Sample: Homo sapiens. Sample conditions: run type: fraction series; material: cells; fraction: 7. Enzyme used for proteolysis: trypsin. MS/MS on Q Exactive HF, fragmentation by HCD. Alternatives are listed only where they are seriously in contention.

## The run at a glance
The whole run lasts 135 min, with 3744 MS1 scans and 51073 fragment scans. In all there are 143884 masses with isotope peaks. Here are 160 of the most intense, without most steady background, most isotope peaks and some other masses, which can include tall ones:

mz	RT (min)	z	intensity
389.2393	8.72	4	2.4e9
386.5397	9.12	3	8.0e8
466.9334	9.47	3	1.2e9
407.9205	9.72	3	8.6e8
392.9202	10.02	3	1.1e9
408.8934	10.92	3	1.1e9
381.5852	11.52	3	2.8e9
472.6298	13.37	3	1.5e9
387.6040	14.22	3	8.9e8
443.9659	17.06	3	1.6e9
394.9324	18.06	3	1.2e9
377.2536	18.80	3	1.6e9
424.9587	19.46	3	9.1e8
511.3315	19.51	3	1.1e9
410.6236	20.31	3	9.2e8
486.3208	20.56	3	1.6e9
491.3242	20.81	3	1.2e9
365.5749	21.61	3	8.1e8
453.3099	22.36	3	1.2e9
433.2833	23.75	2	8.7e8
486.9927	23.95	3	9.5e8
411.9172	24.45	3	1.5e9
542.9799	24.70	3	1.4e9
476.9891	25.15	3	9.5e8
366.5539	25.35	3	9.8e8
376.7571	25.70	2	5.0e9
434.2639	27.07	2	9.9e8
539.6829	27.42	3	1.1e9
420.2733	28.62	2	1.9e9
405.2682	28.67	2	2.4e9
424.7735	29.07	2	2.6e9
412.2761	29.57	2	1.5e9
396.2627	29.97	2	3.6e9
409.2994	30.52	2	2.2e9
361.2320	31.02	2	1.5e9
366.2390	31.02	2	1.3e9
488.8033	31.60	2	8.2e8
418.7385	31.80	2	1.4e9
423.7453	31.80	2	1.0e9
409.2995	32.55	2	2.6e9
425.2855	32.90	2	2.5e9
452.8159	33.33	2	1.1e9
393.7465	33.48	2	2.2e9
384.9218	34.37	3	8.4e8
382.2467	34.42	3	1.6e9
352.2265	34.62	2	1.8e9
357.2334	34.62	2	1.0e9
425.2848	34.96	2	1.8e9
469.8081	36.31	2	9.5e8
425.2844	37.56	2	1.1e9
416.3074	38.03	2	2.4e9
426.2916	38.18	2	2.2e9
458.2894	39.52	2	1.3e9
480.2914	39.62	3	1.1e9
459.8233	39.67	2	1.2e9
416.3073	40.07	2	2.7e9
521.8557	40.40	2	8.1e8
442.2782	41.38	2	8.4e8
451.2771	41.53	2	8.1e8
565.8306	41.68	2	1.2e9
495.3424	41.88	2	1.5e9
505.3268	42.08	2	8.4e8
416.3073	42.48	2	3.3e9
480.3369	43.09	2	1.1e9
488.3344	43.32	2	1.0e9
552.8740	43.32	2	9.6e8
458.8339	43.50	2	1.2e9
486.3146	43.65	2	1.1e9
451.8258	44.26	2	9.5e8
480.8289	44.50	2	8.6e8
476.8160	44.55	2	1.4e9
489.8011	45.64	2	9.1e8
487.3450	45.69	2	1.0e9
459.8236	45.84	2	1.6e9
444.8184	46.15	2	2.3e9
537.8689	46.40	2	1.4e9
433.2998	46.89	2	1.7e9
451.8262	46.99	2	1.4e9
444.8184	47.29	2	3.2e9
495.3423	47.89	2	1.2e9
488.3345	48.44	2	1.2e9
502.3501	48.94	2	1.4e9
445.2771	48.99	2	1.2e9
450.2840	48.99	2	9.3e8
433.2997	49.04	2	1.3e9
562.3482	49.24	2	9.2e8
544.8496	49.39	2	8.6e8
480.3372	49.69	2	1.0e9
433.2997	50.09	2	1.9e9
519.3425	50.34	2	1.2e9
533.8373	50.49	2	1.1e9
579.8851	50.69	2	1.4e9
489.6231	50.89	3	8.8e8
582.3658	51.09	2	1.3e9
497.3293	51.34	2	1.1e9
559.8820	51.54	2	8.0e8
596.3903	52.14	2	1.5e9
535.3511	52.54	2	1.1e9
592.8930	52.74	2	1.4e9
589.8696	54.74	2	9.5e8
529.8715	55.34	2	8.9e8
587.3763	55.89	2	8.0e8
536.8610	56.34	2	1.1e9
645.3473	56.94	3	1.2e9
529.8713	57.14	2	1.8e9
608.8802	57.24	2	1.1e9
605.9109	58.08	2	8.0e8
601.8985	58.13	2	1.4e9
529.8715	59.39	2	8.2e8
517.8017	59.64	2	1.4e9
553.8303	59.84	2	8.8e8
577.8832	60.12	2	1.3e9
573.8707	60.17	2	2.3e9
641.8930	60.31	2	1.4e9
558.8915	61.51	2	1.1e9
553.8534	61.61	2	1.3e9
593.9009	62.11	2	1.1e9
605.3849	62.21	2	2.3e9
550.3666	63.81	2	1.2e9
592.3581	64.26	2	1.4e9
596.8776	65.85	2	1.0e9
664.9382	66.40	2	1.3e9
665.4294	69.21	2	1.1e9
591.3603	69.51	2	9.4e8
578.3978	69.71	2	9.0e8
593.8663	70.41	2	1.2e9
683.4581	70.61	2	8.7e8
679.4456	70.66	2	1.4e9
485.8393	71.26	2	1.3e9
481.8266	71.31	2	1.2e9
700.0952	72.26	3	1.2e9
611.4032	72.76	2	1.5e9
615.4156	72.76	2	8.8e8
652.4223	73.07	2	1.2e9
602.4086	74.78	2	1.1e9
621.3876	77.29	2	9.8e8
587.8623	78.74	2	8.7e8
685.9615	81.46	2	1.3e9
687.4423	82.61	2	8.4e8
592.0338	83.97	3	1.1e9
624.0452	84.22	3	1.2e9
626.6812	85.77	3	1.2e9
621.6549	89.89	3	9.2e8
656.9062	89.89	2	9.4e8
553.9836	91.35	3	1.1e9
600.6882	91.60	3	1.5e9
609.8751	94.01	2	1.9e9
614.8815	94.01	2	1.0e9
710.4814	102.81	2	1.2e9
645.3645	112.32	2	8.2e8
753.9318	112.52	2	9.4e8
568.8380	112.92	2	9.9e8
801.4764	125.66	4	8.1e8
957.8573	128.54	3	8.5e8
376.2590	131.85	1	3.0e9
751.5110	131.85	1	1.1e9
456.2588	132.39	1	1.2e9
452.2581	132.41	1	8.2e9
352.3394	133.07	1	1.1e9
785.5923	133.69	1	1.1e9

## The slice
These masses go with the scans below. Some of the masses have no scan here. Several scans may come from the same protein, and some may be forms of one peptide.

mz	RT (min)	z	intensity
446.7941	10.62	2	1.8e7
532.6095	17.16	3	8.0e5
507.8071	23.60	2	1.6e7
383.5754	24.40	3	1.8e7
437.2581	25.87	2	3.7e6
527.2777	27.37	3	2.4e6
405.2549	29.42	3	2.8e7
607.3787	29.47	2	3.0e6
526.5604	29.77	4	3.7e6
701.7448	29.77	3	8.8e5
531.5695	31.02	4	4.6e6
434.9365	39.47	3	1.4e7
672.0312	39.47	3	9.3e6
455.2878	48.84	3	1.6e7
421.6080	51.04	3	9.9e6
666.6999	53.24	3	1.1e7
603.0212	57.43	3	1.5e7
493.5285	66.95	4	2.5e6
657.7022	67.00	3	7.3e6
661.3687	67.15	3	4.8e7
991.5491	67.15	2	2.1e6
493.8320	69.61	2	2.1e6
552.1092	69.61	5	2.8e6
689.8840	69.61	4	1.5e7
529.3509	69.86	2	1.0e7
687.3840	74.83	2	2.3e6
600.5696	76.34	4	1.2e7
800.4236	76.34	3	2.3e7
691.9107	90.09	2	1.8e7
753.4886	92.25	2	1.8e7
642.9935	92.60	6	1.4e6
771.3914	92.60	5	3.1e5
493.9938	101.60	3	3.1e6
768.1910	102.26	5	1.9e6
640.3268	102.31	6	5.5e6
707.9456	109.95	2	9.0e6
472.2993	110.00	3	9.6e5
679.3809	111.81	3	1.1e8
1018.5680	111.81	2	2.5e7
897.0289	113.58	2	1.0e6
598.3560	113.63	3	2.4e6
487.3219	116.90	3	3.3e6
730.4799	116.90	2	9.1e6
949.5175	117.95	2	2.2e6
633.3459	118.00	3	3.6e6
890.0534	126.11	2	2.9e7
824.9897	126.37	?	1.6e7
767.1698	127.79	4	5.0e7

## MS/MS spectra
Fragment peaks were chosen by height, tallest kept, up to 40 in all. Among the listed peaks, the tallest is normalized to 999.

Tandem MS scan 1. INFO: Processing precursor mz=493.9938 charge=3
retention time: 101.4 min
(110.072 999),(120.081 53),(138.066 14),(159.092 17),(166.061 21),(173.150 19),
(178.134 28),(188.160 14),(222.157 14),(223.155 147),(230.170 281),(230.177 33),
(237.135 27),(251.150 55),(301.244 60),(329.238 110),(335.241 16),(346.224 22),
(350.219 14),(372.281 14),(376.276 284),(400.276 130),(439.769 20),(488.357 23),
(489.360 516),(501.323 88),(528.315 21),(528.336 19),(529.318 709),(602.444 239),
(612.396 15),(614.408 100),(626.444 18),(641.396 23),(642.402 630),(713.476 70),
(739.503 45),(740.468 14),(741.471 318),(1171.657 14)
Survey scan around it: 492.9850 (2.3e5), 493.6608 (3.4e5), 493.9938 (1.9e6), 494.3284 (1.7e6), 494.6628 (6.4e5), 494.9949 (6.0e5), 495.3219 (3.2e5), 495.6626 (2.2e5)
ID: [+229.1629]-VAELVHILK[+229.1629] [secure, 99%]
Fragment annotation: 110.072: Imm-H, 223.155: HI-CO internal, 230.170: intact tag, 237.135: VH internal, 251.150: HI internal, 301.244: a1, 329.238: b1, 350.219: LVH internal, 372.281: a2, 376.276: y1, 400.276: b2, 439.769: b6^2+, 489.360: y2, 501.323: a3, 529.318: b3, 602.444: y3, 614.408: a4, 642.402: b4, 713.476: a5, 739.503: y4, 741.471: b5

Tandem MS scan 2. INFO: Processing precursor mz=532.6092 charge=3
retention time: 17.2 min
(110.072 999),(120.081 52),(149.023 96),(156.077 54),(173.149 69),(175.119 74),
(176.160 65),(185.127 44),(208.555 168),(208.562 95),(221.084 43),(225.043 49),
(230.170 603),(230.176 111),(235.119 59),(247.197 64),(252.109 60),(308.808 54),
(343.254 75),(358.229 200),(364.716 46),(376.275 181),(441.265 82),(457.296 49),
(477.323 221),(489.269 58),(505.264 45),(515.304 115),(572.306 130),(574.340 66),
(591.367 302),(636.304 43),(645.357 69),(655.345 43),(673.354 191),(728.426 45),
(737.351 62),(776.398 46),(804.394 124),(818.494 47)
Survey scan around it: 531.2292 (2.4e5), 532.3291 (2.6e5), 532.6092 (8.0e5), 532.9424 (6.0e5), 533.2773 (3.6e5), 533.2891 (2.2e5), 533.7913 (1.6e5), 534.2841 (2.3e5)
ID: [+229.1629]-QMM[+15.9949]TMHNTK[+229.1629] [uncertain, 60%] or [+229.1629]-QM[+15.9949]MTMHNTK[+229.1629] [uncertain, 40%]
The fragments leave the site open.
Fragment annotation, assuming the first: 110.072: Imm-H, 230.170: intact tag, 252.109: HN internal, 358.229: b1, 364.716: y4^2+, 376.275: y1, 477.323: y2, 489.269: b2, 572.306: b3-CH4SO, 574.340: y3-NH3, 591.367: y3, 636.304: b3, 673.354: b4-CH4SO, 728.426: y4, 737.351: b4, 804.394: b5-CH4SO

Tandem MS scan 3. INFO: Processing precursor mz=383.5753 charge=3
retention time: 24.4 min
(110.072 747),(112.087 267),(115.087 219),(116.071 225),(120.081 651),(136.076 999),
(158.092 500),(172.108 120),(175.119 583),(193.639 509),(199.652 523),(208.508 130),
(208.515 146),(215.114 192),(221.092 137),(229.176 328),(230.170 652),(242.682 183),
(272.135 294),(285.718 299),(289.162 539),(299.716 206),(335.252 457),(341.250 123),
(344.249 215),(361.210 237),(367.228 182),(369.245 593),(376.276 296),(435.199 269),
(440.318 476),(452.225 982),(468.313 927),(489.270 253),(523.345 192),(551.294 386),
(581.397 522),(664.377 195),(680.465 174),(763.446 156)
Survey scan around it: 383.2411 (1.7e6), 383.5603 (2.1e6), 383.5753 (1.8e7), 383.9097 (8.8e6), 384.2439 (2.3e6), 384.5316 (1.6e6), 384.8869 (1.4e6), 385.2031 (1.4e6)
ID: [+229.1629]-RVLVYGGR [secure, 99%]
Fragment annotation: 112.087: Imm-R-NH3, 136.076: Imm-Y, 158.092: y1-NH3, 175.119: y1, 193.639: b1^2+, 215.114: y2-NH3, 221.092: YG internal, 230.170: intact tag, 272.135: y3-NH3, 289.162: y3, 299.716: b3^2+, 435.199: y4-NH3, 452.225: y4, 468.313: b2-NH3, 551.294: y5, 581.397: b3-NH3, 664.377: y6, 680.465: b4-NH3, 763.446: y7

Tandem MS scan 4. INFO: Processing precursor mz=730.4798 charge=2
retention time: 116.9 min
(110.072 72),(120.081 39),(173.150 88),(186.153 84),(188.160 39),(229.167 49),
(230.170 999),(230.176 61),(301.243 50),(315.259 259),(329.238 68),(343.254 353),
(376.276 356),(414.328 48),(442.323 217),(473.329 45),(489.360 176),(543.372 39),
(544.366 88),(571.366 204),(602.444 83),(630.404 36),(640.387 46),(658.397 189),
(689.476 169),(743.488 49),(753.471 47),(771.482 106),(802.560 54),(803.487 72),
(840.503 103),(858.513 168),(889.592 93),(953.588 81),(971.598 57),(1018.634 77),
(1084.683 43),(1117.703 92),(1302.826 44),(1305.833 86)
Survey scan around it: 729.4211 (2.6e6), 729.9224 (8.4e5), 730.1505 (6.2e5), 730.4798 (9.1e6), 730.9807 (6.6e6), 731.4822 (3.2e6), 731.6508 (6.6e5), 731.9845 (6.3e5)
ID: [+229.1629]-IVESLSLLK[+229.1629] [secure, 99%]
Fragment annotation: 230.170: intact tag, 315.259: a1, 343.254: b1, 376.276: y1, 414.328: a2, 442.323: b2, 489.360: y2, 543.372: a3, 571.366: b3, 602.444: y3, 630.404: a4, 640.387: b4-H2O, 658.397: b4, 689.476: y4, 743.488: a5, 753.471: b5-H2O, 771.482: b5, 802.560: y5, 840.503: b6-H2O, 858.513: b6, 889.592: y6, 953.588: b7-H2O, 971.598: b7, 1018.634: y7, 1084.683: b8, 1117.703: y8

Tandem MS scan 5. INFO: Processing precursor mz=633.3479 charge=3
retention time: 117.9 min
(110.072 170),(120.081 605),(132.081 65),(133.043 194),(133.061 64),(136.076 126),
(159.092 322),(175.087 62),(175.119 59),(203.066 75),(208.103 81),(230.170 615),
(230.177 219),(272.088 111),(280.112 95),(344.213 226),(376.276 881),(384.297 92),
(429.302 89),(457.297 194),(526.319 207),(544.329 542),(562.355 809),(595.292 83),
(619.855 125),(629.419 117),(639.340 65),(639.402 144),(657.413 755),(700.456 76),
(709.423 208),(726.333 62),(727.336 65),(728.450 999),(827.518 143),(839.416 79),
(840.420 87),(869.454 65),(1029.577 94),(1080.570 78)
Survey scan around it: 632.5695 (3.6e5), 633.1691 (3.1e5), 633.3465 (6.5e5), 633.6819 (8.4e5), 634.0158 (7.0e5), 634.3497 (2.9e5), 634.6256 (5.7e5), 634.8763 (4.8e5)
ID: [+229.1629]-NLSLAVSDC[+57.0215]FWK[+229.1629] [secure, 99%]
Fragment annotation: 120.081: Imm-F, 133.043: Imm-C(cam), 159.092: Imm-W, 203.066: SD internal, 230.170: intact tag, 344.213: b1, 376.276: y1, 429.302: a2, 457.297: b2, 526.319: b3-H2O, 544.329: b3, 562.355: y2, 629.419: a4, 639.402: b4-H2O, 657.413: b4, 700.456: a5, 709.423: y3, 728.450: b5, 827.518: b6, 869.454: y4, 1029.577: b8

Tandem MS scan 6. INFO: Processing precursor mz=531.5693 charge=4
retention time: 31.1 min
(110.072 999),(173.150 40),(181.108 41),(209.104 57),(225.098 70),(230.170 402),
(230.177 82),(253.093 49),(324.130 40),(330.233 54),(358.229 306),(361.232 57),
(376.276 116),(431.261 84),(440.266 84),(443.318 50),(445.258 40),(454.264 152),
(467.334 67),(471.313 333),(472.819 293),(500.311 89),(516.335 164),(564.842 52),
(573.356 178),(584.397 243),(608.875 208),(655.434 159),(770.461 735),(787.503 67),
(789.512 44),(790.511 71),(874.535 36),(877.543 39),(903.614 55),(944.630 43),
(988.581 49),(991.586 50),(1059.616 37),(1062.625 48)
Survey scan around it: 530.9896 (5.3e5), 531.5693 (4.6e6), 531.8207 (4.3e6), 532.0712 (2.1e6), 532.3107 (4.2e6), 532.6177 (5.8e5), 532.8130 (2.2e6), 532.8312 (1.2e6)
ID: [+229.1629]-QLLADHANSPNK[+229.1629]K[+229.1629] [secure, 99%]
Fragment annotation: 110.072: Imm-H, 181.108: HA-CO internal, 209.104: HA internal, 225.098: DH-CO internal, 230.170: intact tag, 253.093: DH internal, 324.130: ADH internal, 330.233: a1, 358.229: b1, 376.276: y1, 443.318: a2, 445.258: b6-H2O^2+, 454.264: b6^2+, 471.313: b2, 472.819: y4^2+, 516.335: y5^2+, 564.842: y6-NH3^2+, 573.356: y6^2+, 584.397: b3, 608.875: y7^2+, 655.434: b4, 770.461: b5, 944.630: y4

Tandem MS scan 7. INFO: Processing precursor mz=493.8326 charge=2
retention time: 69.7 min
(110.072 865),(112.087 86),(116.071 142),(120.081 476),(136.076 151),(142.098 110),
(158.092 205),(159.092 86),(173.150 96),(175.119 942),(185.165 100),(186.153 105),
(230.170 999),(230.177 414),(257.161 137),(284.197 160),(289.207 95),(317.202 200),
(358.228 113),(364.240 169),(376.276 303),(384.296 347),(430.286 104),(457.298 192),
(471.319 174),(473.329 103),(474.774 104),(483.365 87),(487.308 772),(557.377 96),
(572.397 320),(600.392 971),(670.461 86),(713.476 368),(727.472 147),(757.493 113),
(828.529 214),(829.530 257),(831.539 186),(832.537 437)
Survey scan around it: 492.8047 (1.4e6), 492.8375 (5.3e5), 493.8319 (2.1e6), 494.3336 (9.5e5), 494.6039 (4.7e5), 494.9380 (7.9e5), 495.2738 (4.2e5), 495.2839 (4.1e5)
ID: [+229.1629]-SLGLLVR [probable, 90%] or [+229.1629]-SLGILVR [outside chance, 5%]
Leucine and isoleucine cannot be told apart here.
Fragment annotation, assuming the first: 112.087: Imm-R-NH3, 158.092: y1-NH3, 175.119: y1, 230.170: intact tag, 257.161: y2-NH3, 284.197: LGL internal, 289.207: a1, 317.202: b1, 430.286: b2, 487.308: b3, 557.377: y5, 572.397: a4, 600.392: b4, 670.461: y6, 713.476: b5

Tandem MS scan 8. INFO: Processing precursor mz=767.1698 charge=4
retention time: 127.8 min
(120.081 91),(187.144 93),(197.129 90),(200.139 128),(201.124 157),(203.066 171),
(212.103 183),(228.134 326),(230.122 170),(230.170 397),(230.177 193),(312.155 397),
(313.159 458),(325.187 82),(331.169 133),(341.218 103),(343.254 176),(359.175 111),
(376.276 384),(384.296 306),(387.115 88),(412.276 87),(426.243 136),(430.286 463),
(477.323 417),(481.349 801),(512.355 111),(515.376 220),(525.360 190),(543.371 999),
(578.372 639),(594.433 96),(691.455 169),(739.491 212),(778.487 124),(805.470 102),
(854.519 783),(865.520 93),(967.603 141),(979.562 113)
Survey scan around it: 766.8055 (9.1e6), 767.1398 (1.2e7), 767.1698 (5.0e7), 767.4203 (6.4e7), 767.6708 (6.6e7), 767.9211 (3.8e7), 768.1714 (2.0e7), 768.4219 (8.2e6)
ID: [+229.1629]-ISIPVDISDSDMMLNIINSSITTK[+229.1629] [secure, 99%]
Fragment annotation: 197.129: PV internal, 200.139: LN-CO internal, 201.124: SI internal, 203.066: SD internal, 228.134: LN internal, 230.170: intact tag, 312.155: PVD internal, 341.218: LNI internal, 343.254: b1, 359.175: MLN internal, 376.276: y1, 412.276: b2-H2O, 430.286: b2, 477.323: y2, 515.376: a3, 525.360: b3-H2O, 543.371: b3, 578.372: y3, 691.455: y4, 739.491: b5, 778.487: y5, 854.519: b6, 865.520: y6, 967.603: b7, 979.562: y7

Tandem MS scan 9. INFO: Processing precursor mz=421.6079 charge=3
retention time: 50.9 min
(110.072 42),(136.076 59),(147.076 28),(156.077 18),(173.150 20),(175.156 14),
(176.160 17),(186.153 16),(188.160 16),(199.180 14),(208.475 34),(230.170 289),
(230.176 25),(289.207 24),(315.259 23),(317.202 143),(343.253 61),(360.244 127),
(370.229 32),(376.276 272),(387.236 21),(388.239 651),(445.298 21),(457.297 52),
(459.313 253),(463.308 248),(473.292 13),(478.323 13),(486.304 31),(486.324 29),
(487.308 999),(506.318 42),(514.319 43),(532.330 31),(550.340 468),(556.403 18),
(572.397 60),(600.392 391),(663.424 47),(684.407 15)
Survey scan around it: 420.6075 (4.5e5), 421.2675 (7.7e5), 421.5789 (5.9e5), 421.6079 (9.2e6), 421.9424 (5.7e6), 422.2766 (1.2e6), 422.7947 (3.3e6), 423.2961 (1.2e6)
ID: [+229.1629]-SAVLISSK[+229.1629] [secure, 99%]
Fragment annotation: 230.170: intact tag, 289.207: a1, 317.202: b1, 360.244: a2, 370.229: b2-H2O, 376.276: y1, 388.239: b2, 445.298: y2-H2O, 459.313: a3, 463.308: y2, 487.308: b3, 532.330: y3-H2O, 550.340: y3, 572.397: a4, 600.392: b4, 663.424: y4

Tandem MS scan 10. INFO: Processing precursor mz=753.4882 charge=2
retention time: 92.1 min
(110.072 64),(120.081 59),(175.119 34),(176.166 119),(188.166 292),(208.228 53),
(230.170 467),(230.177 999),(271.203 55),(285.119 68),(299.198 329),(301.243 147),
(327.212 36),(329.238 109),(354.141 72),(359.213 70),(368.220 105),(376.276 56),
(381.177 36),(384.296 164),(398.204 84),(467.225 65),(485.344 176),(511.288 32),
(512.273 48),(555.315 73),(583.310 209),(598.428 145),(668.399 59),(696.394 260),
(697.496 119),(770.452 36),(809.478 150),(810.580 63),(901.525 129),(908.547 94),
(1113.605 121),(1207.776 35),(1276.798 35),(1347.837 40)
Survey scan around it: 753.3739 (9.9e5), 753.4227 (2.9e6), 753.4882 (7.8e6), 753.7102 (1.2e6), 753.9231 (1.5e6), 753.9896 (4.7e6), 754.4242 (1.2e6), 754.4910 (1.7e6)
ID: no confident match

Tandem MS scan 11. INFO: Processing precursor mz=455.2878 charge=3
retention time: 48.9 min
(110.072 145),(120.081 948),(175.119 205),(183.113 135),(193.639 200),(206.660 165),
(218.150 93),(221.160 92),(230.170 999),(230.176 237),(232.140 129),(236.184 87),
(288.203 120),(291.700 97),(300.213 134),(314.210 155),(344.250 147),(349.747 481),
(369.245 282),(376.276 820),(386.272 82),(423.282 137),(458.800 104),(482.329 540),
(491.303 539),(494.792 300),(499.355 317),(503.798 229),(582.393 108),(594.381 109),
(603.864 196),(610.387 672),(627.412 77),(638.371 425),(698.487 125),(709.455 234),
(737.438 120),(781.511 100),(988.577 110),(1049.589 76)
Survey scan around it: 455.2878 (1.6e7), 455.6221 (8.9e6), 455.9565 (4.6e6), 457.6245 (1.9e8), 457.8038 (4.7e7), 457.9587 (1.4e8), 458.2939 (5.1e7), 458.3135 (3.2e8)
ID: [+229.1629]-RIQVFDK[+229.1629] [secure, 99%]
Fragment annotation: 120.081: Imm-F, 193.639: b1^2+, 230.170: intact tag, 314.210: b3^2+, 376.276: y1, 386.272: b1, 482.329: b2-NH3, 491.303: y2, 494.792: b6^2+, 499.355: b2, 610.387: b3-NH3, 627.412: b3, 638.371: y3, 709.455: b4-NH3, 737.438: y4, 988.577: b6

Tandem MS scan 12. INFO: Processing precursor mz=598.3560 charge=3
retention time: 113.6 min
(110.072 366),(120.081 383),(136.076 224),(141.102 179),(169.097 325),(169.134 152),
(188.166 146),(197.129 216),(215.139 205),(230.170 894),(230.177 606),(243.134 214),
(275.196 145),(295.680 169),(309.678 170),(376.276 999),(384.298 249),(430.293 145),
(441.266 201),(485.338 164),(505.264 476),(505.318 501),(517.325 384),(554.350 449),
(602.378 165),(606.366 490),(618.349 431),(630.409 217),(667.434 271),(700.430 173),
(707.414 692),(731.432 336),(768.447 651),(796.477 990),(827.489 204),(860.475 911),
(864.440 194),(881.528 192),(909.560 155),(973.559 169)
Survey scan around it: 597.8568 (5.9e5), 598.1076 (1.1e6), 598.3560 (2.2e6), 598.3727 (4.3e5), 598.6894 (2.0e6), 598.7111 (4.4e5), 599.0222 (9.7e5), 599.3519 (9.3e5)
ID: [+229.1629]-M[+15.9949]QLLEIITTEK[+229.1629] [secure, 99%]
Fragment annotation: 230.170: intact tag, 376.276: y1, 441.266: b2-CH4SO, 505.264: b2, 505.318: y2, 554.350: b3-CH4SO, 606.366: y3, 618.349: b3, 667.434: b4-CH4SO, 707.414: y4, 731.432: b4, 796.477: b5-CH4SO, 860.475: b5, 909.560: b6-CH4SO, 973.559: b6

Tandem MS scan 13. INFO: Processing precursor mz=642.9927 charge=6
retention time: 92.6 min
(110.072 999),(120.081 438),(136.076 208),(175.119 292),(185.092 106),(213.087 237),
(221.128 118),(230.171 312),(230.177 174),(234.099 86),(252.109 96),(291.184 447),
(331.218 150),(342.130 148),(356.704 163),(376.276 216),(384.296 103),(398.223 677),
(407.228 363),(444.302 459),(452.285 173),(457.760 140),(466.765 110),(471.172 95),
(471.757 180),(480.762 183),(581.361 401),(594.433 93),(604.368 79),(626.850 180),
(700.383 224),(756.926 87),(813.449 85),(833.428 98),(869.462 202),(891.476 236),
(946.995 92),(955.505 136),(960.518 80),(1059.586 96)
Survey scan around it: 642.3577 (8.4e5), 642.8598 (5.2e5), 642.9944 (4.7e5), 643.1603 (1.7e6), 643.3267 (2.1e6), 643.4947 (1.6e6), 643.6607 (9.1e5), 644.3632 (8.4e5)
ID: [+229.1629]-TIHMTFVPDEEVGGHQGM[+15.9949]ELFVQRPEFHALR [probable, 90%]
Fragment annotation: 110.072: Imm-H, 120.081: Imm-F, 175.119: y1, 185.092: PD-CO internal, 213.087: PD internal, 230.171: intact tag, 252.109: GGH internal, 291.184: b3^2+, 331.218: b1, 342.130: PDE internal, 356.704: b4^2+, 398.223: b5-H2O^2+, 407.228: b5^2+, 444.302: b2, 471.172: PDEE internal, 471.757: b6-H2O^2+, 480.762: b6^2+, 581.361: b3, 626.850: y10^2+, 700.383: y11^2+, 756.926: y12^2+, 813.449: b5, 869.462: y7, 960.518: b6, 1059.586: b7

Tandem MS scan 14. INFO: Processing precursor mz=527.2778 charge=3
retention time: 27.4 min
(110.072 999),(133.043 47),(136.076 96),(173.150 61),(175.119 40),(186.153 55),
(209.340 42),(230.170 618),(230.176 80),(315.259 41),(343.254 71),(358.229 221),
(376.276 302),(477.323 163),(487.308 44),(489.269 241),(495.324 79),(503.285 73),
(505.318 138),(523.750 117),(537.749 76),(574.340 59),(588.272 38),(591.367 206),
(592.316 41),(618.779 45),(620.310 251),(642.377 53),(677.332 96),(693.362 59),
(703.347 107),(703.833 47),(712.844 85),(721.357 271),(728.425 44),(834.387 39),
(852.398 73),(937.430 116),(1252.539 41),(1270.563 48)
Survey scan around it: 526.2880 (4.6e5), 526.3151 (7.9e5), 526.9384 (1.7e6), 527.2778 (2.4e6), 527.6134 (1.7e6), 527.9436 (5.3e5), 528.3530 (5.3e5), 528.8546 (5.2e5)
ID: [+229.1629]-QMMTMHNTK[+229.1629] [secure, 99%]
Fragment annotation: 110.072: Imm-H, 230.170: intact tag, 358.229: b1, 376.276: y1, 477.323: y2, 489.269: b2, 574.340: y3-NH3, 591.367: y3, 592.316: a3, 620.310: b3, 693.362: a4, 703.347: b4-H2O, 721.357: b4, 728.425: y4, 834.387: b5-H2O, 852.398: b5

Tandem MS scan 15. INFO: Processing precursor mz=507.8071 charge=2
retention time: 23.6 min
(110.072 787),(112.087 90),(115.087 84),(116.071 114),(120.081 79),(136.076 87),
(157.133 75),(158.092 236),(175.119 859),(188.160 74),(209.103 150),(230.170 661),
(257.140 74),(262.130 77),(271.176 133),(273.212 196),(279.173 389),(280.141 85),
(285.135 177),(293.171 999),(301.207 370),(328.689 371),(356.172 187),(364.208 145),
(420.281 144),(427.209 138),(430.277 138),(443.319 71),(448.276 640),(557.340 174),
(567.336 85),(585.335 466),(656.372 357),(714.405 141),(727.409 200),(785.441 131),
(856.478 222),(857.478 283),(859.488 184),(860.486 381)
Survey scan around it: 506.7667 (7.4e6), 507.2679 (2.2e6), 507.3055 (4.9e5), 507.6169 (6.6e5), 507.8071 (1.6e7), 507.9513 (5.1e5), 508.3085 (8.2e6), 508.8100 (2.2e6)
ID: [+229.1629]-AFHAALR [secure, 99%]
Fragment annotation: 110.072: Imm-H, 112.087: Imm-R-NH3, 120.081: Imm-F, 158.092: y1-NH3, 175.119: y1, 209.103: HA internal, 230.170: intact tag, 257.140: FH-CO internal, 271.176: y2-NH3, 273.212: a1, 280.141: HAA internal, 285.135: FH internal, 301.207: b1, 328.689: b4^2+, 356.172: FHA internal, 364.208: b5^2+, 420.281: a2, 427.209: FHAA internal, 430.277: y4, 448.276: b2, 557.340: a3, 567.336: y5, 585.335: b3, 656.372: b4, 714.405: y6, 727.409: b5

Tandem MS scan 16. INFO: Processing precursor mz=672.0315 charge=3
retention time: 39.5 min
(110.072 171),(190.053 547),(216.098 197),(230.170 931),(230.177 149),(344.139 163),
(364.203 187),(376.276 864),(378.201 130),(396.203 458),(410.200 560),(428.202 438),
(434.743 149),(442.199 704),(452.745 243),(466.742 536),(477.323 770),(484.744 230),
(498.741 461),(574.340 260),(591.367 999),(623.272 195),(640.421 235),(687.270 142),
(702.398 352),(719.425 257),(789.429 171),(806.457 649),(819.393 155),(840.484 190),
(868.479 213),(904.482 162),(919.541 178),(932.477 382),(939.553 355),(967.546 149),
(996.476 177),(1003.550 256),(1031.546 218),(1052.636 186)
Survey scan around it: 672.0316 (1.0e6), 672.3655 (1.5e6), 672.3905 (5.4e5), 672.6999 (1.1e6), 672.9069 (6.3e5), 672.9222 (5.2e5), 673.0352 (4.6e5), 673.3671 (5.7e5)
ID: [+42.0106]-M[+15.9949]M[+15.9949]GHRPVLVLSQNTK[+229.1629] [secure, 99%]
Fragment annotation: 110.072: Imm-H, 190.053: b1, 216.098: SQ internal, 230.170: intact tag, 344.139: b5^2+, 376.276: y1, 442.199: b7^2+, 477.323: y2, 498.741: b8^2+, 574.340: y3-NH3, 591.367: y3, 623.272: b5-CH4SO, 687.270: b5, 702.398: y4-NH3, 719.425: y4, 789.429: y5-NH3, 806.457: y5, 819.393: b7-CH4SO, 919.541: y6, 932.477: b8-CH4SO, 996.476: b8, 1031.546: b9-CH4SO

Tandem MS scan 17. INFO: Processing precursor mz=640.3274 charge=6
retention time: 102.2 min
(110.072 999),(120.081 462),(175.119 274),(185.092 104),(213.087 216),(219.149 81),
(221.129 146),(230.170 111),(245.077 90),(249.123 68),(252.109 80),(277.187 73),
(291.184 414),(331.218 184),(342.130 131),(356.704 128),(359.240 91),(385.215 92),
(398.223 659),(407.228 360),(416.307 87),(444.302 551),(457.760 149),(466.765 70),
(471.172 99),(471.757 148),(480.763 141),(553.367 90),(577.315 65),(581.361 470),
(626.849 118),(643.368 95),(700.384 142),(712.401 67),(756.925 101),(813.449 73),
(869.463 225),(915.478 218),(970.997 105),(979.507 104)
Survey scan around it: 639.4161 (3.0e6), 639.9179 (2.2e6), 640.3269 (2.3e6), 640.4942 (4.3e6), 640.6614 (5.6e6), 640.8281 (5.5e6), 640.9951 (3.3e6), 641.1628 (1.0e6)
Relative to scan 13, the neutral mass is about 15.99 Da lighter. The peaks in common include scan 13's b5, b5^2+, b6^2+, y1, y7, y10^2+, y11^2+ and y12^2+.
ID: [+229.1629]-TIHMTFVPDEEVGGHQGMELFVQRPEFHALR [secure, 99%]
Fragment annotation: 110.072: Imm-H, 120.081: Imm-F, 175.119: y1, 185.092: PD-CO internal, 213.087: PD internal, 221.129: TF-CO internal, 230.170: intact tag, 245.077: DE internal, 249.123: TF internal, 252.109: GGH internal, 291.184: b3^2+, 331.218: b1, 342.130: PDE internal, 356.704: b4^2+, 359.240: y3, 385.215: y9^3+, 398.223: b5-H2O^2+, 407.228: b5^2+, 416.307: a2, 444.302: b2, 471.172: PDEE internal, 471.757: b6-H2O^2+, 480.763: b6^2+, 553.367: a3, 577.315: y9^2+, 581.361: b3, 626.849: y10^2+, 643.368: y5, 700.384: y11^2+, 712.401: b4, 756.925: y12^2+, 813.449: b5, 869.463: y7, 915.478: y15^2+, 970.997: y16-NH3^2+, 979.507: y16^2+

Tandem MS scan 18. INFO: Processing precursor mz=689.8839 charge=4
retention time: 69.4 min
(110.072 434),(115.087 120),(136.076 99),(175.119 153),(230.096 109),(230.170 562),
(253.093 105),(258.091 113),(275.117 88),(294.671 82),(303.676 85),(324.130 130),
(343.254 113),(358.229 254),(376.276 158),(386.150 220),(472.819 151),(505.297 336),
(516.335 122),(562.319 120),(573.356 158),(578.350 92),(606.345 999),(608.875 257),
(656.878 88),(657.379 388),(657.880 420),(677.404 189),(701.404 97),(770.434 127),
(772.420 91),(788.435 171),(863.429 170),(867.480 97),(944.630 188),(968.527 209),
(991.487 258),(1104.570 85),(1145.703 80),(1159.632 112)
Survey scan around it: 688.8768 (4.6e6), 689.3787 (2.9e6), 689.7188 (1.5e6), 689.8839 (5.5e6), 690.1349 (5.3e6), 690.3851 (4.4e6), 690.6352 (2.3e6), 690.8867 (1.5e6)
Compared with scan 6, this peptide measures about 633.26 Da heavier. Recurring here: that scan's b1, y1, y4, y4^2+, y5^2+, y6^2+ and y7^2+. Shifted by that mass: that scan's b2 to 1104.570 (b7 here).
ID: [+229.1629]-QFTPC[+57.0215]QLLADHANSPNK[+229.1629]K[+229.1629] [secure, 99%]
Fragment annotation: 110.072: Imm-H, 230.096: PC[+57.0215]-CO internal, 230.170: intact tag, 253.093: DH internal, 258.091: PC[+57.0215] internal, 324.130: ADH internal, 358.229: b1, 376.276: y1, 386.150: PC[+57.0215]Q internal, 472.819: y4^2+, 505.297: b2, 516.335: y5^2+, 573.356: y6^2+, 578.350: a3, 606.345: b3, 608.875: y7^2+, 677.404: y8^2+, 770.434: y10^2+, 863.429: b5, 944.630: y4, 991.487: b6, 1104.570: b7, 1145.703: y6
Probable second peptide in the scan: [+229.1629]-EQTLSPTITSGLHNIAR [z=3] - 175.119: y1, 701.404: b4, 788.435: b5, 867.480: y8, 968.527: y9

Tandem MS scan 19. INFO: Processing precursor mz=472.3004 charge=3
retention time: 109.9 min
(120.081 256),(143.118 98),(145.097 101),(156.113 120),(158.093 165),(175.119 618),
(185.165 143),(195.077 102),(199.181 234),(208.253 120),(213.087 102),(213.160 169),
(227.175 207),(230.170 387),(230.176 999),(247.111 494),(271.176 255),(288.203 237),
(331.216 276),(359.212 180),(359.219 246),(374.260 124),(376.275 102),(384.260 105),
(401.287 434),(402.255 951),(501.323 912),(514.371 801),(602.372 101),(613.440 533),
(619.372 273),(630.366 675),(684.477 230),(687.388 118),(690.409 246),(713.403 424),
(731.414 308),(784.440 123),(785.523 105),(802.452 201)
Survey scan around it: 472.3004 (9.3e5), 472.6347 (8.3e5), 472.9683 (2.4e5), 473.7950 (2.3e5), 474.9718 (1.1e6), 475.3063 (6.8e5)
ID: [+229.1629]-TAVETAVLLLR [secure, 99%]
Fragment annotation: 158.093: y1-NH3, 175.119: y1, 185.165: VL-CO internal, 199.181: LL-CO internal, 213.160: VL internal, 227.175: LL internal, 230.170: intact tag, 271.176: y2-NH3, 288.203: y2, 331.216: b1, 374.260: a2, 384.260: y3-NH3, 401.287: y3, 402.255: b2, 501.323: b3, 514.371: y4, 602.372: a4, 613.440: y5, 630.366: b4, 684.477: y6, 713.403: b5-H2O, 731.414: b5, 784.440: b6-H2O, 785.523: y7, 802.452: b6

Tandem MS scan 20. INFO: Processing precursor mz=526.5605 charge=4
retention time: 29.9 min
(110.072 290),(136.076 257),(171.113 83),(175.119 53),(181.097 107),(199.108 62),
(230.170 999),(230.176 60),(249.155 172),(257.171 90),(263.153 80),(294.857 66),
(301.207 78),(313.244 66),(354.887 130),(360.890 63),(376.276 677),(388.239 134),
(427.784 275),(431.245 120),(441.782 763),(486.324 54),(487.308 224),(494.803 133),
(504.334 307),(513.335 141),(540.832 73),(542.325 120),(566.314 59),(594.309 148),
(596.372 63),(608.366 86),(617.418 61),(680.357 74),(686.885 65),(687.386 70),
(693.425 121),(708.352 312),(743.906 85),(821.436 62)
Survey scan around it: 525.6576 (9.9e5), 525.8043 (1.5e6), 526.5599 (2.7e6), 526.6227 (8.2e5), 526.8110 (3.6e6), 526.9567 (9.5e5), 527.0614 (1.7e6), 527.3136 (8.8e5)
ID: [+229.1629]-ASHK[+229.1629]PTYENLQK[+229.1629] [secure, 99%]
Fragment annotation: 110.072: Imm-H, 136.076: Imm-Y, 171.113: PT-CO internal, 181.097: PT-H2O internal, 199.108: PT internal, 230.170: intact tag, 263.153: b3^2+, 294.857: b4^3+, 301.207: b1, 360.890: b6^3+, 376.276: y1, 388.239: b2, 441.782: b4^2+, 486.324: y2-H2O, 487.308: y2-NH3, 504.334: y2, 540.832: b6^2+, 617.418: y3, 686.885: b8^2+, 687.386: b8^2+ M+1, 693.425: HK[+229.1629]PT internal, 743.906: b9^2+

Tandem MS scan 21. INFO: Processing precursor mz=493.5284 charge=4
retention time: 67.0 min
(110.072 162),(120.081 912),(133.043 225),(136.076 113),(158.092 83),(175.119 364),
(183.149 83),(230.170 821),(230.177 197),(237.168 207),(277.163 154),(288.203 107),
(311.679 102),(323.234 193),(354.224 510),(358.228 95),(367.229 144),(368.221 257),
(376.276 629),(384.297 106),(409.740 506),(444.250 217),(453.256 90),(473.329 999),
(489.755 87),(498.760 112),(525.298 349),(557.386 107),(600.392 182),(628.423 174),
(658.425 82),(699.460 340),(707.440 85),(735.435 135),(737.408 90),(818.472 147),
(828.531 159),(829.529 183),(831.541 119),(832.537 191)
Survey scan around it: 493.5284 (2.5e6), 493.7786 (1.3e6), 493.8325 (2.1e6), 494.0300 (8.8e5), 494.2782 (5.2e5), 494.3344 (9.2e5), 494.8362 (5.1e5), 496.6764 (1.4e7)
ID: [+229.1629]-HTGPITC[+57.0215]LQFNPK[+229.1629] [secure, 99%]
Fragment annotation: 110.072: Imm-H, 120.081: Imm-F, 133.043: Imm-C(cam), 230.170: intact tag, 237.168: y2^2+, 311.679: b4^2+, 367.229: b1, 368.221: b5^2+, 376.276: y1, 409.740: b6-H2O^2+, 473.329: y2, 489.755: b7-H2O^2+, 498.760: b7^2+, 525.298: b3, 707.440: a5, 735.435: b5, 818.472: b6-H2O

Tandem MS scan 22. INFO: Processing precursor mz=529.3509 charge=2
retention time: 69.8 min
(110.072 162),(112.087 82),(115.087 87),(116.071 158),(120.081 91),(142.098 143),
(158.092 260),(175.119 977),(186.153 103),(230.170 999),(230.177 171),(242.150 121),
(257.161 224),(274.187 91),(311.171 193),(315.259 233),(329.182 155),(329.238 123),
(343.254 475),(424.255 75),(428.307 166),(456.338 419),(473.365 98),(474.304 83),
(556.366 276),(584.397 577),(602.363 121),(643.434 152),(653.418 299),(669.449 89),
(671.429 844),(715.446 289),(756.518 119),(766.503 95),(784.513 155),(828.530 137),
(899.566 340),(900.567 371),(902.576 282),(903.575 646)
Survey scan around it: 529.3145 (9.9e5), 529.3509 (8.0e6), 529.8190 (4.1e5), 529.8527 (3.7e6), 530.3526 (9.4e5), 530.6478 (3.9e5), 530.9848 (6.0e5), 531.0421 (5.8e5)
ID: [+229.1629]-LIQSIVR [secure, 99%]
Fragment annotation: 112.087: Imm-R-NH3, 158.092: y1-NH3, 175.119: y1, 230.170: intact tag, 242.150: IQ internal, 257.161: y2-NH3, 274.187: y2, 311.171: IQS-H2O internal, 315.259: a1, 329.182: IQS internal, 343.254: b1, 456.338: b2, 474.304: y4, 584.397: b3, 602.363: y5, 643.434: a4, 653.418: b4-H2O, 671.429: b4, 715.446: y6, 756.518: a5, 766.503: b5-H2O, 784.513: b5

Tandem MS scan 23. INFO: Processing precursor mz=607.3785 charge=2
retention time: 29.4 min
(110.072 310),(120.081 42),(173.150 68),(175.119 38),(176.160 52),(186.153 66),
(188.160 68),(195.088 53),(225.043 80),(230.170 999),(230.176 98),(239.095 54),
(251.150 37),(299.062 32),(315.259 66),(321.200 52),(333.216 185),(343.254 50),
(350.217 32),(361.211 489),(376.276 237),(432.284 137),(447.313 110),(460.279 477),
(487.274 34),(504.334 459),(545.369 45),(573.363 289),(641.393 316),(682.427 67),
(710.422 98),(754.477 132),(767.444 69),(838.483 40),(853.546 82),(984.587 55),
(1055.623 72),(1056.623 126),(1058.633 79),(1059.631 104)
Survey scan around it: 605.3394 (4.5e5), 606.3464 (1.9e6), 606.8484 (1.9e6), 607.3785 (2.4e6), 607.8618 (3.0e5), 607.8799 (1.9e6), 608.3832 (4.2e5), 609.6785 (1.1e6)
ID: [+229.1629]-MVLHGAK[+229.1629] [secure, 99%]
Fragment annotation: 110.072: Imm-H, 195.088: HG internal, 230.170: intact tag, 251.150: LH internal, 321.200: y4^2+, 333.216: a1, 350.217: VLH internal, 361.211: b1, 376.276: y1, 432.284: a2, 447.313: y2, 460.279: b2, 504.334: y3, 545.369: a3, 573.363: b3, 641.393: y4, 682.427: a4, 710.422: b4, 754.477: y5, 767.444: b5, 838.483: b6, 853.546: y6

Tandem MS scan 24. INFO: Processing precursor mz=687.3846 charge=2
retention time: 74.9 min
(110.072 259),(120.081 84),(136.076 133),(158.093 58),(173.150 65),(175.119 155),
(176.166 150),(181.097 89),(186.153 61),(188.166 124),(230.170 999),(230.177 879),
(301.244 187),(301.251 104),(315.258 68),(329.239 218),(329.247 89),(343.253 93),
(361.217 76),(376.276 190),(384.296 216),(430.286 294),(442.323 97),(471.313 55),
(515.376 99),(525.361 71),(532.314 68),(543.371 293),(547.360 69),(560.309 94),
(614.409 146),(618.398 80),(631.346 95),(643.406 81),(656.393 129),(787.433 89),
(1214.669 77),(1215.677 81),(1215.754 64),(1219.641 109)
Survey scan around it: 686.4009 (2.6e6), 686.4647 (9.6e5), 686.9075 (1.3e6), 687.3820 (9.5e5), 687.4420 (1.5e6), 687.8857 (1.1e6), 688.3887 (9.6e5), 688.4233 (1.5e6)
ID: [+229.1629]-LQGQMPALMR [probable, 90%]
Fragment annotation: 158.093: y1-NH3, 175.119: y1, 230.170: intact tag, 315.258: a1, 343.253: b1, 471.313: b2, 656.393: b4, 787.433: b5

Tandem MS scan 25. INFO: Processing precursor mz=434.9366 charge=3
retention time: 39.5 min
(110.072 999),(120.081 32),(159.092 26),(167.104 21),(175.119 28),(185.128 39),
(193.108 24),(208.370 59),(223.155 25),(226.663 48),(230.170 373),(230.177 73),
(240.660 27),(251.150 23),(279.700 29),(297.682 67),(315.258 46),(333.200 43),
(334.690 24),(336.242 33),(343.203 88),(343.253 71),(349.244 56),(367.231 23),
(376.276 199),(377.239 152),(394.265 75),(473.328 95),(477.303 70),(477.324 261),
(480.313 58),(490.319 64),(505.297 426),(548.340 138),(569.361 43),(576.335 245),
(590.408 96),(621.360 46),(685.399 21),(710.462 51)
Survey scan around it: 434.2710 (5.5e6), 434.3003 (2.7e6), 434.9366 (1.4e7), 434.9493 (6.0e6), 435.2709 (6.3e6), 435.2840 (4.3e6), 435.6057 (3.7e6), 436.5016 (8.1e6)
ID: [+229.1629]-FQAHLTK[+229.1629] [secure, 99%]
Fragment annotation: 110.072: Imm-H, 120.081: Imm-F, 223.155: HL-CO internal, 230.170: intact tag, 251.150: HL internal, 349.244: a1, 376.276: y1, 377.239: b1, 477.303: a2, 477.324: y2, 505.297: b2, 548.340: a3, 576.335: b3, 590.408: y3

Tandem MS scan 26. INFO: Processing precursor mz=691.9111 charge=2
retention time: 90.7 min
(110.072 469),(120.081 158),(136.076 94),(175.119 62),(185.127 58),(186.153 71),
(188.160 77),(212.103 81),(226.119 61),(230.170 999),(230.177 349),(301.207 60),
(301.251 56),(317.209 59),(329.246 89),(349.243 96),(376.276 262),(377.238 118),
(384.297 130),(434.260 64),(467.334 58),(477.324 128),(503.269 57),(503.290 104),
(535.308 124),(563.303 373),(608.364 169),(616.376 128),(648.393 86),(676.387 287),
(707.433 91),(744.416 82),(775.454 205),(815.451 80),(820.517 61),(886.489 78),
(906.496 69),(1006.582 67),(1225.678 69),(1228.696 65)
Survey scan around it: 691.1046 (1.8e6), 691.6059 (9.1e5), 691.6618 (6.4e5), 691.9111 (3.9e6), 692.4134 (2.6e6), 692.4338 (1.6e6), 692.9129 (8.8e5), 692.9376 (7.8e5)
ID: [+229.1629]-FGELVMTK[+229.1629] [secure, 99%]
Fragment annotation: 120.081: Imm-F, 230.170: intact tag, 349.243: a1, 376.276: y1, 377.238: b1, 434.260: b2, 477.324: y2, 535.308: a3, 563.303: b3, 608.364: y3, 648.393: a4, 676.387: b4, 707.433: y4, 775.454: b5, 820.517: y5, 906.496: b6, 1006.582: y7

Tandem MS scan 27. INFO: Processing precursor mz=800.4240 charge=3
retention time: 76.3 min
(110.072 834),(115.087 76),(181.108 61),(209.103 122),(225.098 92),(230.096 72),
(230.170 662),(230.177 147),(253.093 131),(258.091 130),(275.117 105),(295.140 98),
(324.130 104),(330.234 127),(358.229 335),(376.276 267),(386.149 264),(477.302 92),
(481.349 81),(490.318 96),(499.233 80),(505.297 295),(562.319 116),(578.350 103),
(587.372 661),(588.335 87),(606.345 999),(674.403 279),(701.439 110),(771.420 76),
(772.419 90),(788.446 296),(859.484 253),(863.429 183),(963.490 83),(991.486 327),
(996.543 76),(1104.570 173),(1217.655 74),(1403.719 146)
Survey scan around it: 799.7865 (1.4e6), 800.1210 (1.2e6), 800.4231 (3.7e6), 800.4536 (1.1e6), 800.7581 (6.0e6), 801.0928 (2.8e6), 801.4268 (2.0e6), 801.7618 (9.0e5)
Relative to scan 18, this peptide measures about 357.26 Da lighter. The peaks in common include scan 18's b1, b2, b3, b5, b6, b7 and y1. Moved by the same mass: scan 18's y4 to 587.372 (y3 here), y6 to 788.446 (y5 here).
ID: [+229.1629]-QFTPC[+57.0215]QLLADHANSPNK[+229.1629] [secure, 99%]
Fragment annotation: 110.072: Imm-H, 181.108: HA-CO internal, 209.103: HA internal, 225.098: DH-CO internal, 230.096: PC[+57.0215]-CO internal, 230.170: intact tag, 253.093: DH internal, 258.091: PC[+57.0215] internal, 324.130: ADH internal, 330.234: a1, 358.229: b1, 376.276: y1, 386.149: PC[+57.0215]Q internal, 477.302: a2, 490.318: y2, 499.233: PC[+57.0215]QL internal, 505.297: b2, 578.350: a3, 587.372: y3, 588.335: b3-H2O, 606.345: b3, 674.403: y4, 771.420: y5-NH3, 788.446: y5, 859.484: y6, 863.429: b5, 963.490: a6, 991.486: b6, 996.543: y7, 1104.570: b7, 1217.655: b8, 1403.719: b10

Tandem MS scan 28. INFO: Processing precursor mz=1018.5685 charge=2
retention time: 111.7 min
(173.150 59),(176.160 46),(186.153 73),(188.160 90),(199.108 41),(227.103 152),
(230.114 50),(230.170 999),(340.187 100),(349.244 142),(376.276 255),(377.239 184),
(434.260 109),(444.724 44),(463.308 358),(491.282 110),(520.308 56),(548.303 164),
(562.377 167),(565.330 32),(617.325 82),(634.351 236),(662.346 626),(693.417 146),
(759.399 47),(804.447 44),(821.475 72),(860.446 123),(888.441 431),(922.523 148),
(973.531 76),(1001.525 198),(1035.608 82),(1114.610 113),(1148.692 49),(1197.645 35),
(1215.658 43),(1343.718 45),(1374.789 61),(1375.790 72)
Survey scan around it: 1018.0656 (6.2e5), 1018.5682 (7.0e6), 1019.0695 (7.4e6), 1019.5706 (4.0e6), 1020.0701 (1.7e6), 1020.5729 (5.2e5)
ID: [+229.1629]-FGGGNPELLTQMVSK[+229.1629] [secure, 99%]
Fragment annotation: 199.108: PE-CO internal, 227.103: PE internal, 230.114: TQ internal, 230.170: intact tag, 340.187: PEL internal, 349.244: a1, 376.276: y1, 377.239: b1, 434.260: b2, 463.308: y2, 491.282: b3, 520.308: a4, 548.303: b4, 562.377: y3, 634.351: a5, 662.346: b5, 693.417: y4, 759.399: b6, 804.447: y5-NH3, 821.475: y5, 860.446: a7, 888.441: b7, 922.523: y6, 973.531: a8, 1001.525: b8, 1035.608: y7, 1114.610: b9, 1148.692: y8, 1197.645: b10-H2O, 1215.658: b10, 1343.718: b11, 1374.789: y10, 1375.790: y10 M+1

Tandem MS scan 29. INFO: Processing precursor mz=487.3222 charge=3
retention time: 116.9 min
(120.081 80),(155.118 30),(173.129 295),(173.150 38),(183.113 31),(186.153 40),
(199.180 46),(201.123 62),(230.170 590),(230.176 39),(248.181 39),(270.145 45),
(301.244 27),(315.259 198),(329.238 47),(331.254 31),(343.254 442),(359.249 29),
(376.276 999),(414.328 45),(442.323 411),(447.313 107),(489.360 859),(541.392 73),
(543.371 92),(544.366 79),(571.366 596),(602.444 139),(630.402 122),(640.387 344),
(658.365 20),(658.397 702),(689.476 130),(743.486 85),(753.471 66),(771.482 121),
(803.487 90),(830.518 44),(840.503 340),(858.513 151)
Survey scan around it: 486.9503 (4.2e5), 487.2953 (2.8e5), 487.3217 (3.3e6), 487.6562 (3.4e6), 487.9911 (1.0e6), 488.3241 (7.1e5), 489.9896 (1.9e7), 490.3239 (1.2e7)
Same neutral mass as scan 4, in a different charge state and at about the same time. The peaks in common include that scan's b3, b4, b5, b6, y1, y2, y3 and y4.
ID: [+229.1629]-IVESLSLLK[+229.1629] [secure, 99%]
Fragment annotation: 173.129: SL-CO internal, 183.113: SL-H2O internal, 201.123: SL internal, 230.170: intact tag, 315.259: a1, 343.254: b1, 359.249: y1-NH3, 376.276: y1, 414.328: a2, 442.323: b2, 489.360: y2, 543.371: a3, 571.366: b3, 602.444: y3, 630.402: a4, 640.387: b4-H2O, 658.397: b4, 689.476: y4, 743.486: a5, 753.471: b5-H2O, 771.482: b5, 830.518: a6, 840.503: b6-H2O, 858.513: b6

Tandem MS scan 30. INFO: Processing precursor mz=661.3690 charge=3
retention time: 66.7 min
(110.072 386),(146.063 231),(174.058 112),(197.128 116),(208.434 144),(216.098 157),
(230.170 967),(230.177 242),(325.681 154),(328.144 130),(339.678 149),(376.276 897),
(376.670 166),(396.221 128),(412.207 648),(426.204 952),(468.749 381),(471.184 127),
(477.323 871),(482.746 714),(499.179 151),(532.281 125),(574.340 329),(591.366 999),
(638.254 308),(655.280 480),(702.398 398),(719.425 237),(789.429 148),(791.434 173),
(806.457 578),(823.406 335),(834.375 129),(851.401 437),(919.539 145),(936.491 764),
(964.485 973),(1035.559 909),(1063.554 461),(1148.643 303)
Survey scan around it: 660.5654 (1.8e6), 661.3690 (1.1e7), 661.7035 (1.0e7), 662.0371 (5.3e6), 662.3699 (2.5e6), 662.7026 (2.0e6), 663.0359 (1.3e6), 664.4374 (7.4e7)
Against scan 16, this peptide measures about 31.99 Da lighter. The peaks in common include that scan's y1, y2, y3, y4, y5 and y6. Moved by the same mass, divided by the ion's charge: that scan's b5 to 655.280, b5^2+ to 328.144, b7^2+ to 426.204, b8 to 964.485, b8^2+ to 482.746.
ID: [+42.0106]-MMGHRPVLVLSQNTK[+229.1629] [secure, 99%]
Fragment annotation: 110.072: Imm-H, 146.063: a1, 174.058: b1, 197.128: PV internal, 216.098: SQ internal, 230.170: intact tag, 328.144: b5^2+, 376.276: y1, 376.670: b6^2+, 426.204: b7^2+, 471.184: a4, 477.323: y2, 482.746: b8^2+, 499.179: b4, 532.281: b9^2+, 574.340: y3-NH3, 591.366: y3, 638.254: b5-NH3, 655.280: b5, 702.398: y4-NH3, 719.425: y4, 789.429: y5-NH3, 806.457: y5, 823.406: a7, 834.375: b7-NH3, 851.401: b7, 919.539: y6, 936.491: a8, 964.485: b8, 1035.559: a9, 1063.554: b9

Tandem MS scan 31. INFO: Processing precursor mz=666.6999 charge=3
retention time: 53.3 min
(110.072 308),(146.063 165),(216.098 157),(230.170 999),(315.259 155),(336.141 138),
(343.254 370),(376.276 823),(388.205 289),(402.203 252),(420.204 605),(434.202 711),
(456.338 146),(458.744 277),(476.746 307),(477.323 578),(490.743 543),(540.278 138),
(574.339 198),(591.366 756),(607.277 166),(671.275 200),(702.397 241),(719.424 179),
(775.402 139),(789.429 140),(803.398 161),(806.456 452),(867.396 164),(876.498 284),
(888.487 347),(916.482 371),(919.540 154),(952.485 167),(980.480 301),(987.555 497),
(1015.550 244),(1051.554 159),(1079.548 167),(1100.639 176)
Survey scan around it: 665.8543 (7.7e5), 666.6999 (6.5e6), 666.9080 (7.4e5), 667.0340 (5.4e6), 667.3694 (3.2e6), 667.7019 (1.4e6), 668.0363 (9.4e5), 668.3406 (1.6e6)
Compared with scan 16, the neutral mass is about 15.99 Da lighter. Shared peaks include that scan's y1, y2, y3, y4, y5 and y6. Shifted by that mass, divided by the ion's charge: scan 16's b5 to 671.275, b5^2+ to 336.141, b7^2+ to 434.202, b8 to 980.480, b8^2+ to 490.743.
ID: [+42.0106]-M[+15.9949]MGHRPVLVLSQNTK[+229.1629] [uncertain, 55%] or [+42.0106]-MM[+15.9949]GHRPVLVLSQNTK[+229.1629] [uncertain, 45%]
The fragments leave the site open.
Fragment annotation, assuming the first: 110.072: Imm-H, 216.098: SQ internal, 230.170: intact tag, 336.141: b5^2+, 376.276: y1, 434.202: b7^2+, 477.323: y2, 490.743: b8^2+, 540.278: b9^2+, 574.339: y3-NH3, 591.366: y3, 607.277: b5-CH4SO, 671.275: b5, 702.397: y4-NH3, 719.424: y4, 789.429: y5-NH3, 803.398: b14-NH3^2+, 806.456: y5, 867.396: b7, 916.482: b8-CH4SO, 919.540: y6, 952.485: a8, 980.480: b8, 1015.550: b9-CH4SO, 1051.554: a9, 1079.548: b9

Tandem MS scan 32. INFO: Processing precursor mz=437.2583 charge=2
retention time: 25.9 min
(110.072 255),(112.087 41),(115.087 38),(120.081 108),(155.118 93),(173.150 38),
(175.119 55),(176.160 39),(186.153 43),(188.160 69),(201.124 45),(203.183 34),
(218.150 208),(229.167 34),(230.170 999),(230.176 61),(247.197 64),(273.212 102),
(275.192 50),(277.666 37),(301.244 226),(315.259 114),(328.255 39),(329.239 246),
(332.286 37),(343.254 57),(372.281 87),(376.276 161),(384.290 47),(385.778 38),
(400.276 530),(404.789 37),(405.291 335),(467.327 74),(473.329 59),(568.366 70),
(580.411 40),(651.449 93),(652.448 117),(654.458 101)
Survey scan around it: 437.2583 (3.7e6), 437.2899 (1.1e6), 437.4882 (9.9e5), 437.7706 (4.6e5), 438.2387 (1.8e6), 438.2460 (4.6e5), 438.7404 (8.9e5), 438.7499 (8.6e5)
ID: no confident match

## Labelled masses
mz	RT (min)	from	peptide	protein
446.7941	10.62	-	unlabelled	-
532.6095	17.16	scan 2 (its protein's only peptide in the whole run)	[+229.1629]-QMM[+15.9949]TMHNTK[+229.1629] (site uncertain)	MT-ATP6 (rests on one peptide)
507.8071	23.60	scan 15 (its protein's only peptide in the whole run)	[+229.1629]-AFHAALR	ARPC5L (rests on one peptide)
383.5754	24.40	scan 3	[+229.1629]-RVLVYGGR	QDPR
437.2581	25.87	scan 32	unlabelled	-
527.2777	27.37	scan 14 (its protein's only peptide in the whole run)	[+229.1629]-QMMTMHNTK[+229.1629]	MT-ATP6 (rests on one peptide)
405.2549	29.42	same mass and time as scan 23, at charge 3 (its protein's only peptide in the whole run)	[+229.1629]-MVLHGAK[+229.1629]	EMC8 (rests on one peptide)
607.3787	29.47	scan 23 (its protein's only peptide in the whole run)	[+229.1629]-MVLHGAK[+229.1629]	EMC8 (rests on one peptide)
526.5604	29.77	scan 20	[+229.1629]-ASHK[+229.1629]PTYENLQK[+229.1629]	OARD1
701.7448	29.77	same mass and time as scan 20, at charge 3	[+229.1629]-ASHK[+229.1629]PTYENLQK[+229.1629]	OARD1
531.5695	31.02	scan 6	[+229.1629]-QLLADHANSPNK[+229.1629]K[+229.1629]	HADHA
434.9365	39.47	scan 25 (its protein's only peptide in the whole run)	[+229.1629]-FQAHLTK[+229.1629]	AAR2 (rests on one peptide)
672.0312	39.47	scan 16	[+42.0106]-M[+15.9949]M[+15.9949]GHRPVLVLSQNTK[+229.1629]	CCT3
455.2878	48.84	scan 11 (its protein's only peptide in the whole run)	[+229.1629]-RIQVFDK[+229.1629]	NHLRC3 (rests on one peptide)
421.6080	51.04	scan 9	[+229.1629]-SAVLISSK[+229.1629]	HADHA
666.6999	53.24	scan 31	[+42.0106]-M[+15.9949]MGHRPVLVLSQNTK[+229.1629] (site uncertain)	CCT3
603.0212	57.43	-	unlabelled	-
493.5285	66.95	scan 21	[+229.1629]-HTGPITC[+57.0215]LQFNPK[+229.1629]	WDR82
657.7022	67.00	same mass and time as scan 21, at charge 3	[+229.1629]-HTGPITC[+57.0215]LQFNPK[+229.1629]	WDR82
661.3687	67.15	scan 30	[+42.0106]-MMGHRPVLVLSQNTK[+229.1629]	CCT3
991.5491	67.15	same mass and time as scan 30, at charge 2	[+42.0106]-MMGHRPVLVLSQNTK[+229.1629]	CCT3
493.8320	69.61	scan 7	[+229.1629]-SLGLLVR	DDX28 (or a close relative)
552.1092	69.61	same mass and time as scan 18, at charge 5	[+229.1629]-QFTPC[+57.0215]QLLADHANSPNK[+229.1629]K[+229.1629]	HADHA
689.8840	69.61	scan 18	[+229.1629]-QFTPC[+57.0215]QLLADHANSPNK[+229.1629]K[+229.1629]	HADHA
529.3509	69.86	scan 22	[+229.1629]-LIQSIVR	SIN3A
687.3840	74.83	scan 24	[+229.1629]-LQGQMPALMR	DDX28
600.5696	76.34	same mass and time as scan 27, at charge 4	[+229.1629]-QFTPC[+57.0215]QLLADHANSPNK[+229.1629]	HADHA
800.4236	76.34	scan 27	[+229.1629]-QFTPC[+57.0215]QLLADHANSPNK[+229.1629]	HADHA
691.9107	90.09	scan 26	[+229.1629]-FGELVMTK[+229.1629]	HADHA
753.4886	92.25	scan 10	unlabelled	-
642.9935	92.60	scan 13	[+229.1629]-TIHMTFVPDEEVGGHQGM[+15.9949]ELFVQRPEFHALR	ACY1
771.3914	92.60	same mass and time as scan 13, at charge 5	[+229.1629]-TIHMTFVPDEEVGGHQGM[+15.9949]ELFVQRPEFHALR	ACY1
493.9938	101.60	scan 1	[+229.1629]-VAELVHILK[+229.1629]	DDX28
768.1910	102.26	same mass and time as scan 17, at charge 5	[+229.1629]-TIHMTFVPDEEVGGHQGMELFVQRPEFHALR	ACY1
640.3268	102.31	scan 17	[+229.1629]-TIHMTFVPDEEVGGHQGMELFVQRPEFHALR	ACY1
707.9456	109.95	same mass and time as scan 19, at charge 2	[+229.1629]-TAVETAVLLLR	CCT3
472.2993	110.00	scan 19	[+229.1629]-TAVETAVLLLR	CCT3
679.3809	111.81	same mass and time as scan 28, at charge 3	[+229.1629]-FGGGNPELLTQMVSK[+229.1629]	HADHA
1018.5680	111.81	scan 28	[+229.1629]-FGGGNPELLTQMVSK[+229.1629]	HADHA
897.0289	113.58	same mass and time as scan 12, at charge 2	[+229.1629]-M[+15.9949]QLLEIITTEK[+229.1629]	HADHA
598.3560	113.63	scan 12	[+229.1629]-M[+15.9949]QLLEIITTEK[+229.1629]	HADHA
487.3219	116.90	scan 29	[+229.1629]-IVESLSLLK[+229.1629]	OPA1
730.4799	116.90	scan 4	[+229.1629]-IVESLSLLK[+229.1629]	OPA1
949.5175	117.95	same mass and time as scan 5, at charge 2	[+229.1629]-NLSLAVSDC[+57.0215]FWK[+229.1629]	OPA1
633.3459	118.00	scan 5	[+229.1629]-NLSLAVSDC[+57.0215]FWK[+229.1629]	OPA1
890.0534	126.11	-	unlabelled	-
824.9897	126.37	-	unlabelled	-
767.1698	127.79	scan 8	[+229.1629]-ISIPVDISDSDMMLNIINSSITTK[+229.1629]	CCT3

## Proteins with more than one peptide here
- Scans 1, 7 and 24: 3 peptides of Probable ATP-dependent RNA helicase DDX28 (DDX28, Q9NUL7). These scans cover residues 229-235, 378-386 and 427-436 of its 540 residues. 1 of the peptides could also come from a close relative.
- Scans 4, 5 and 29: 2 peptides of Dynamin-like GTPase OPA1, mitochondrial (OPA1, O60313). These scans cover residues 172-180 and 543-554 of its 960 residues.
- Scans 6, 9, 12, 18, 26, 27 and 28: 7 peptides of Trifunctional enzyme subunit alpha, mitochondrial (HADHA, P40939). These scans cover residues 87-94, 327-334, 506-516, 611-625 and 743-760 of its 763 residues.
- Scans 8, 16, 19, 30 and 31: 3 peptides of T-complex protein 1 subunit gamma (CCT3, P49368). These scans cover residues 1-15, 140-163 and 508-518 of its 545 residues.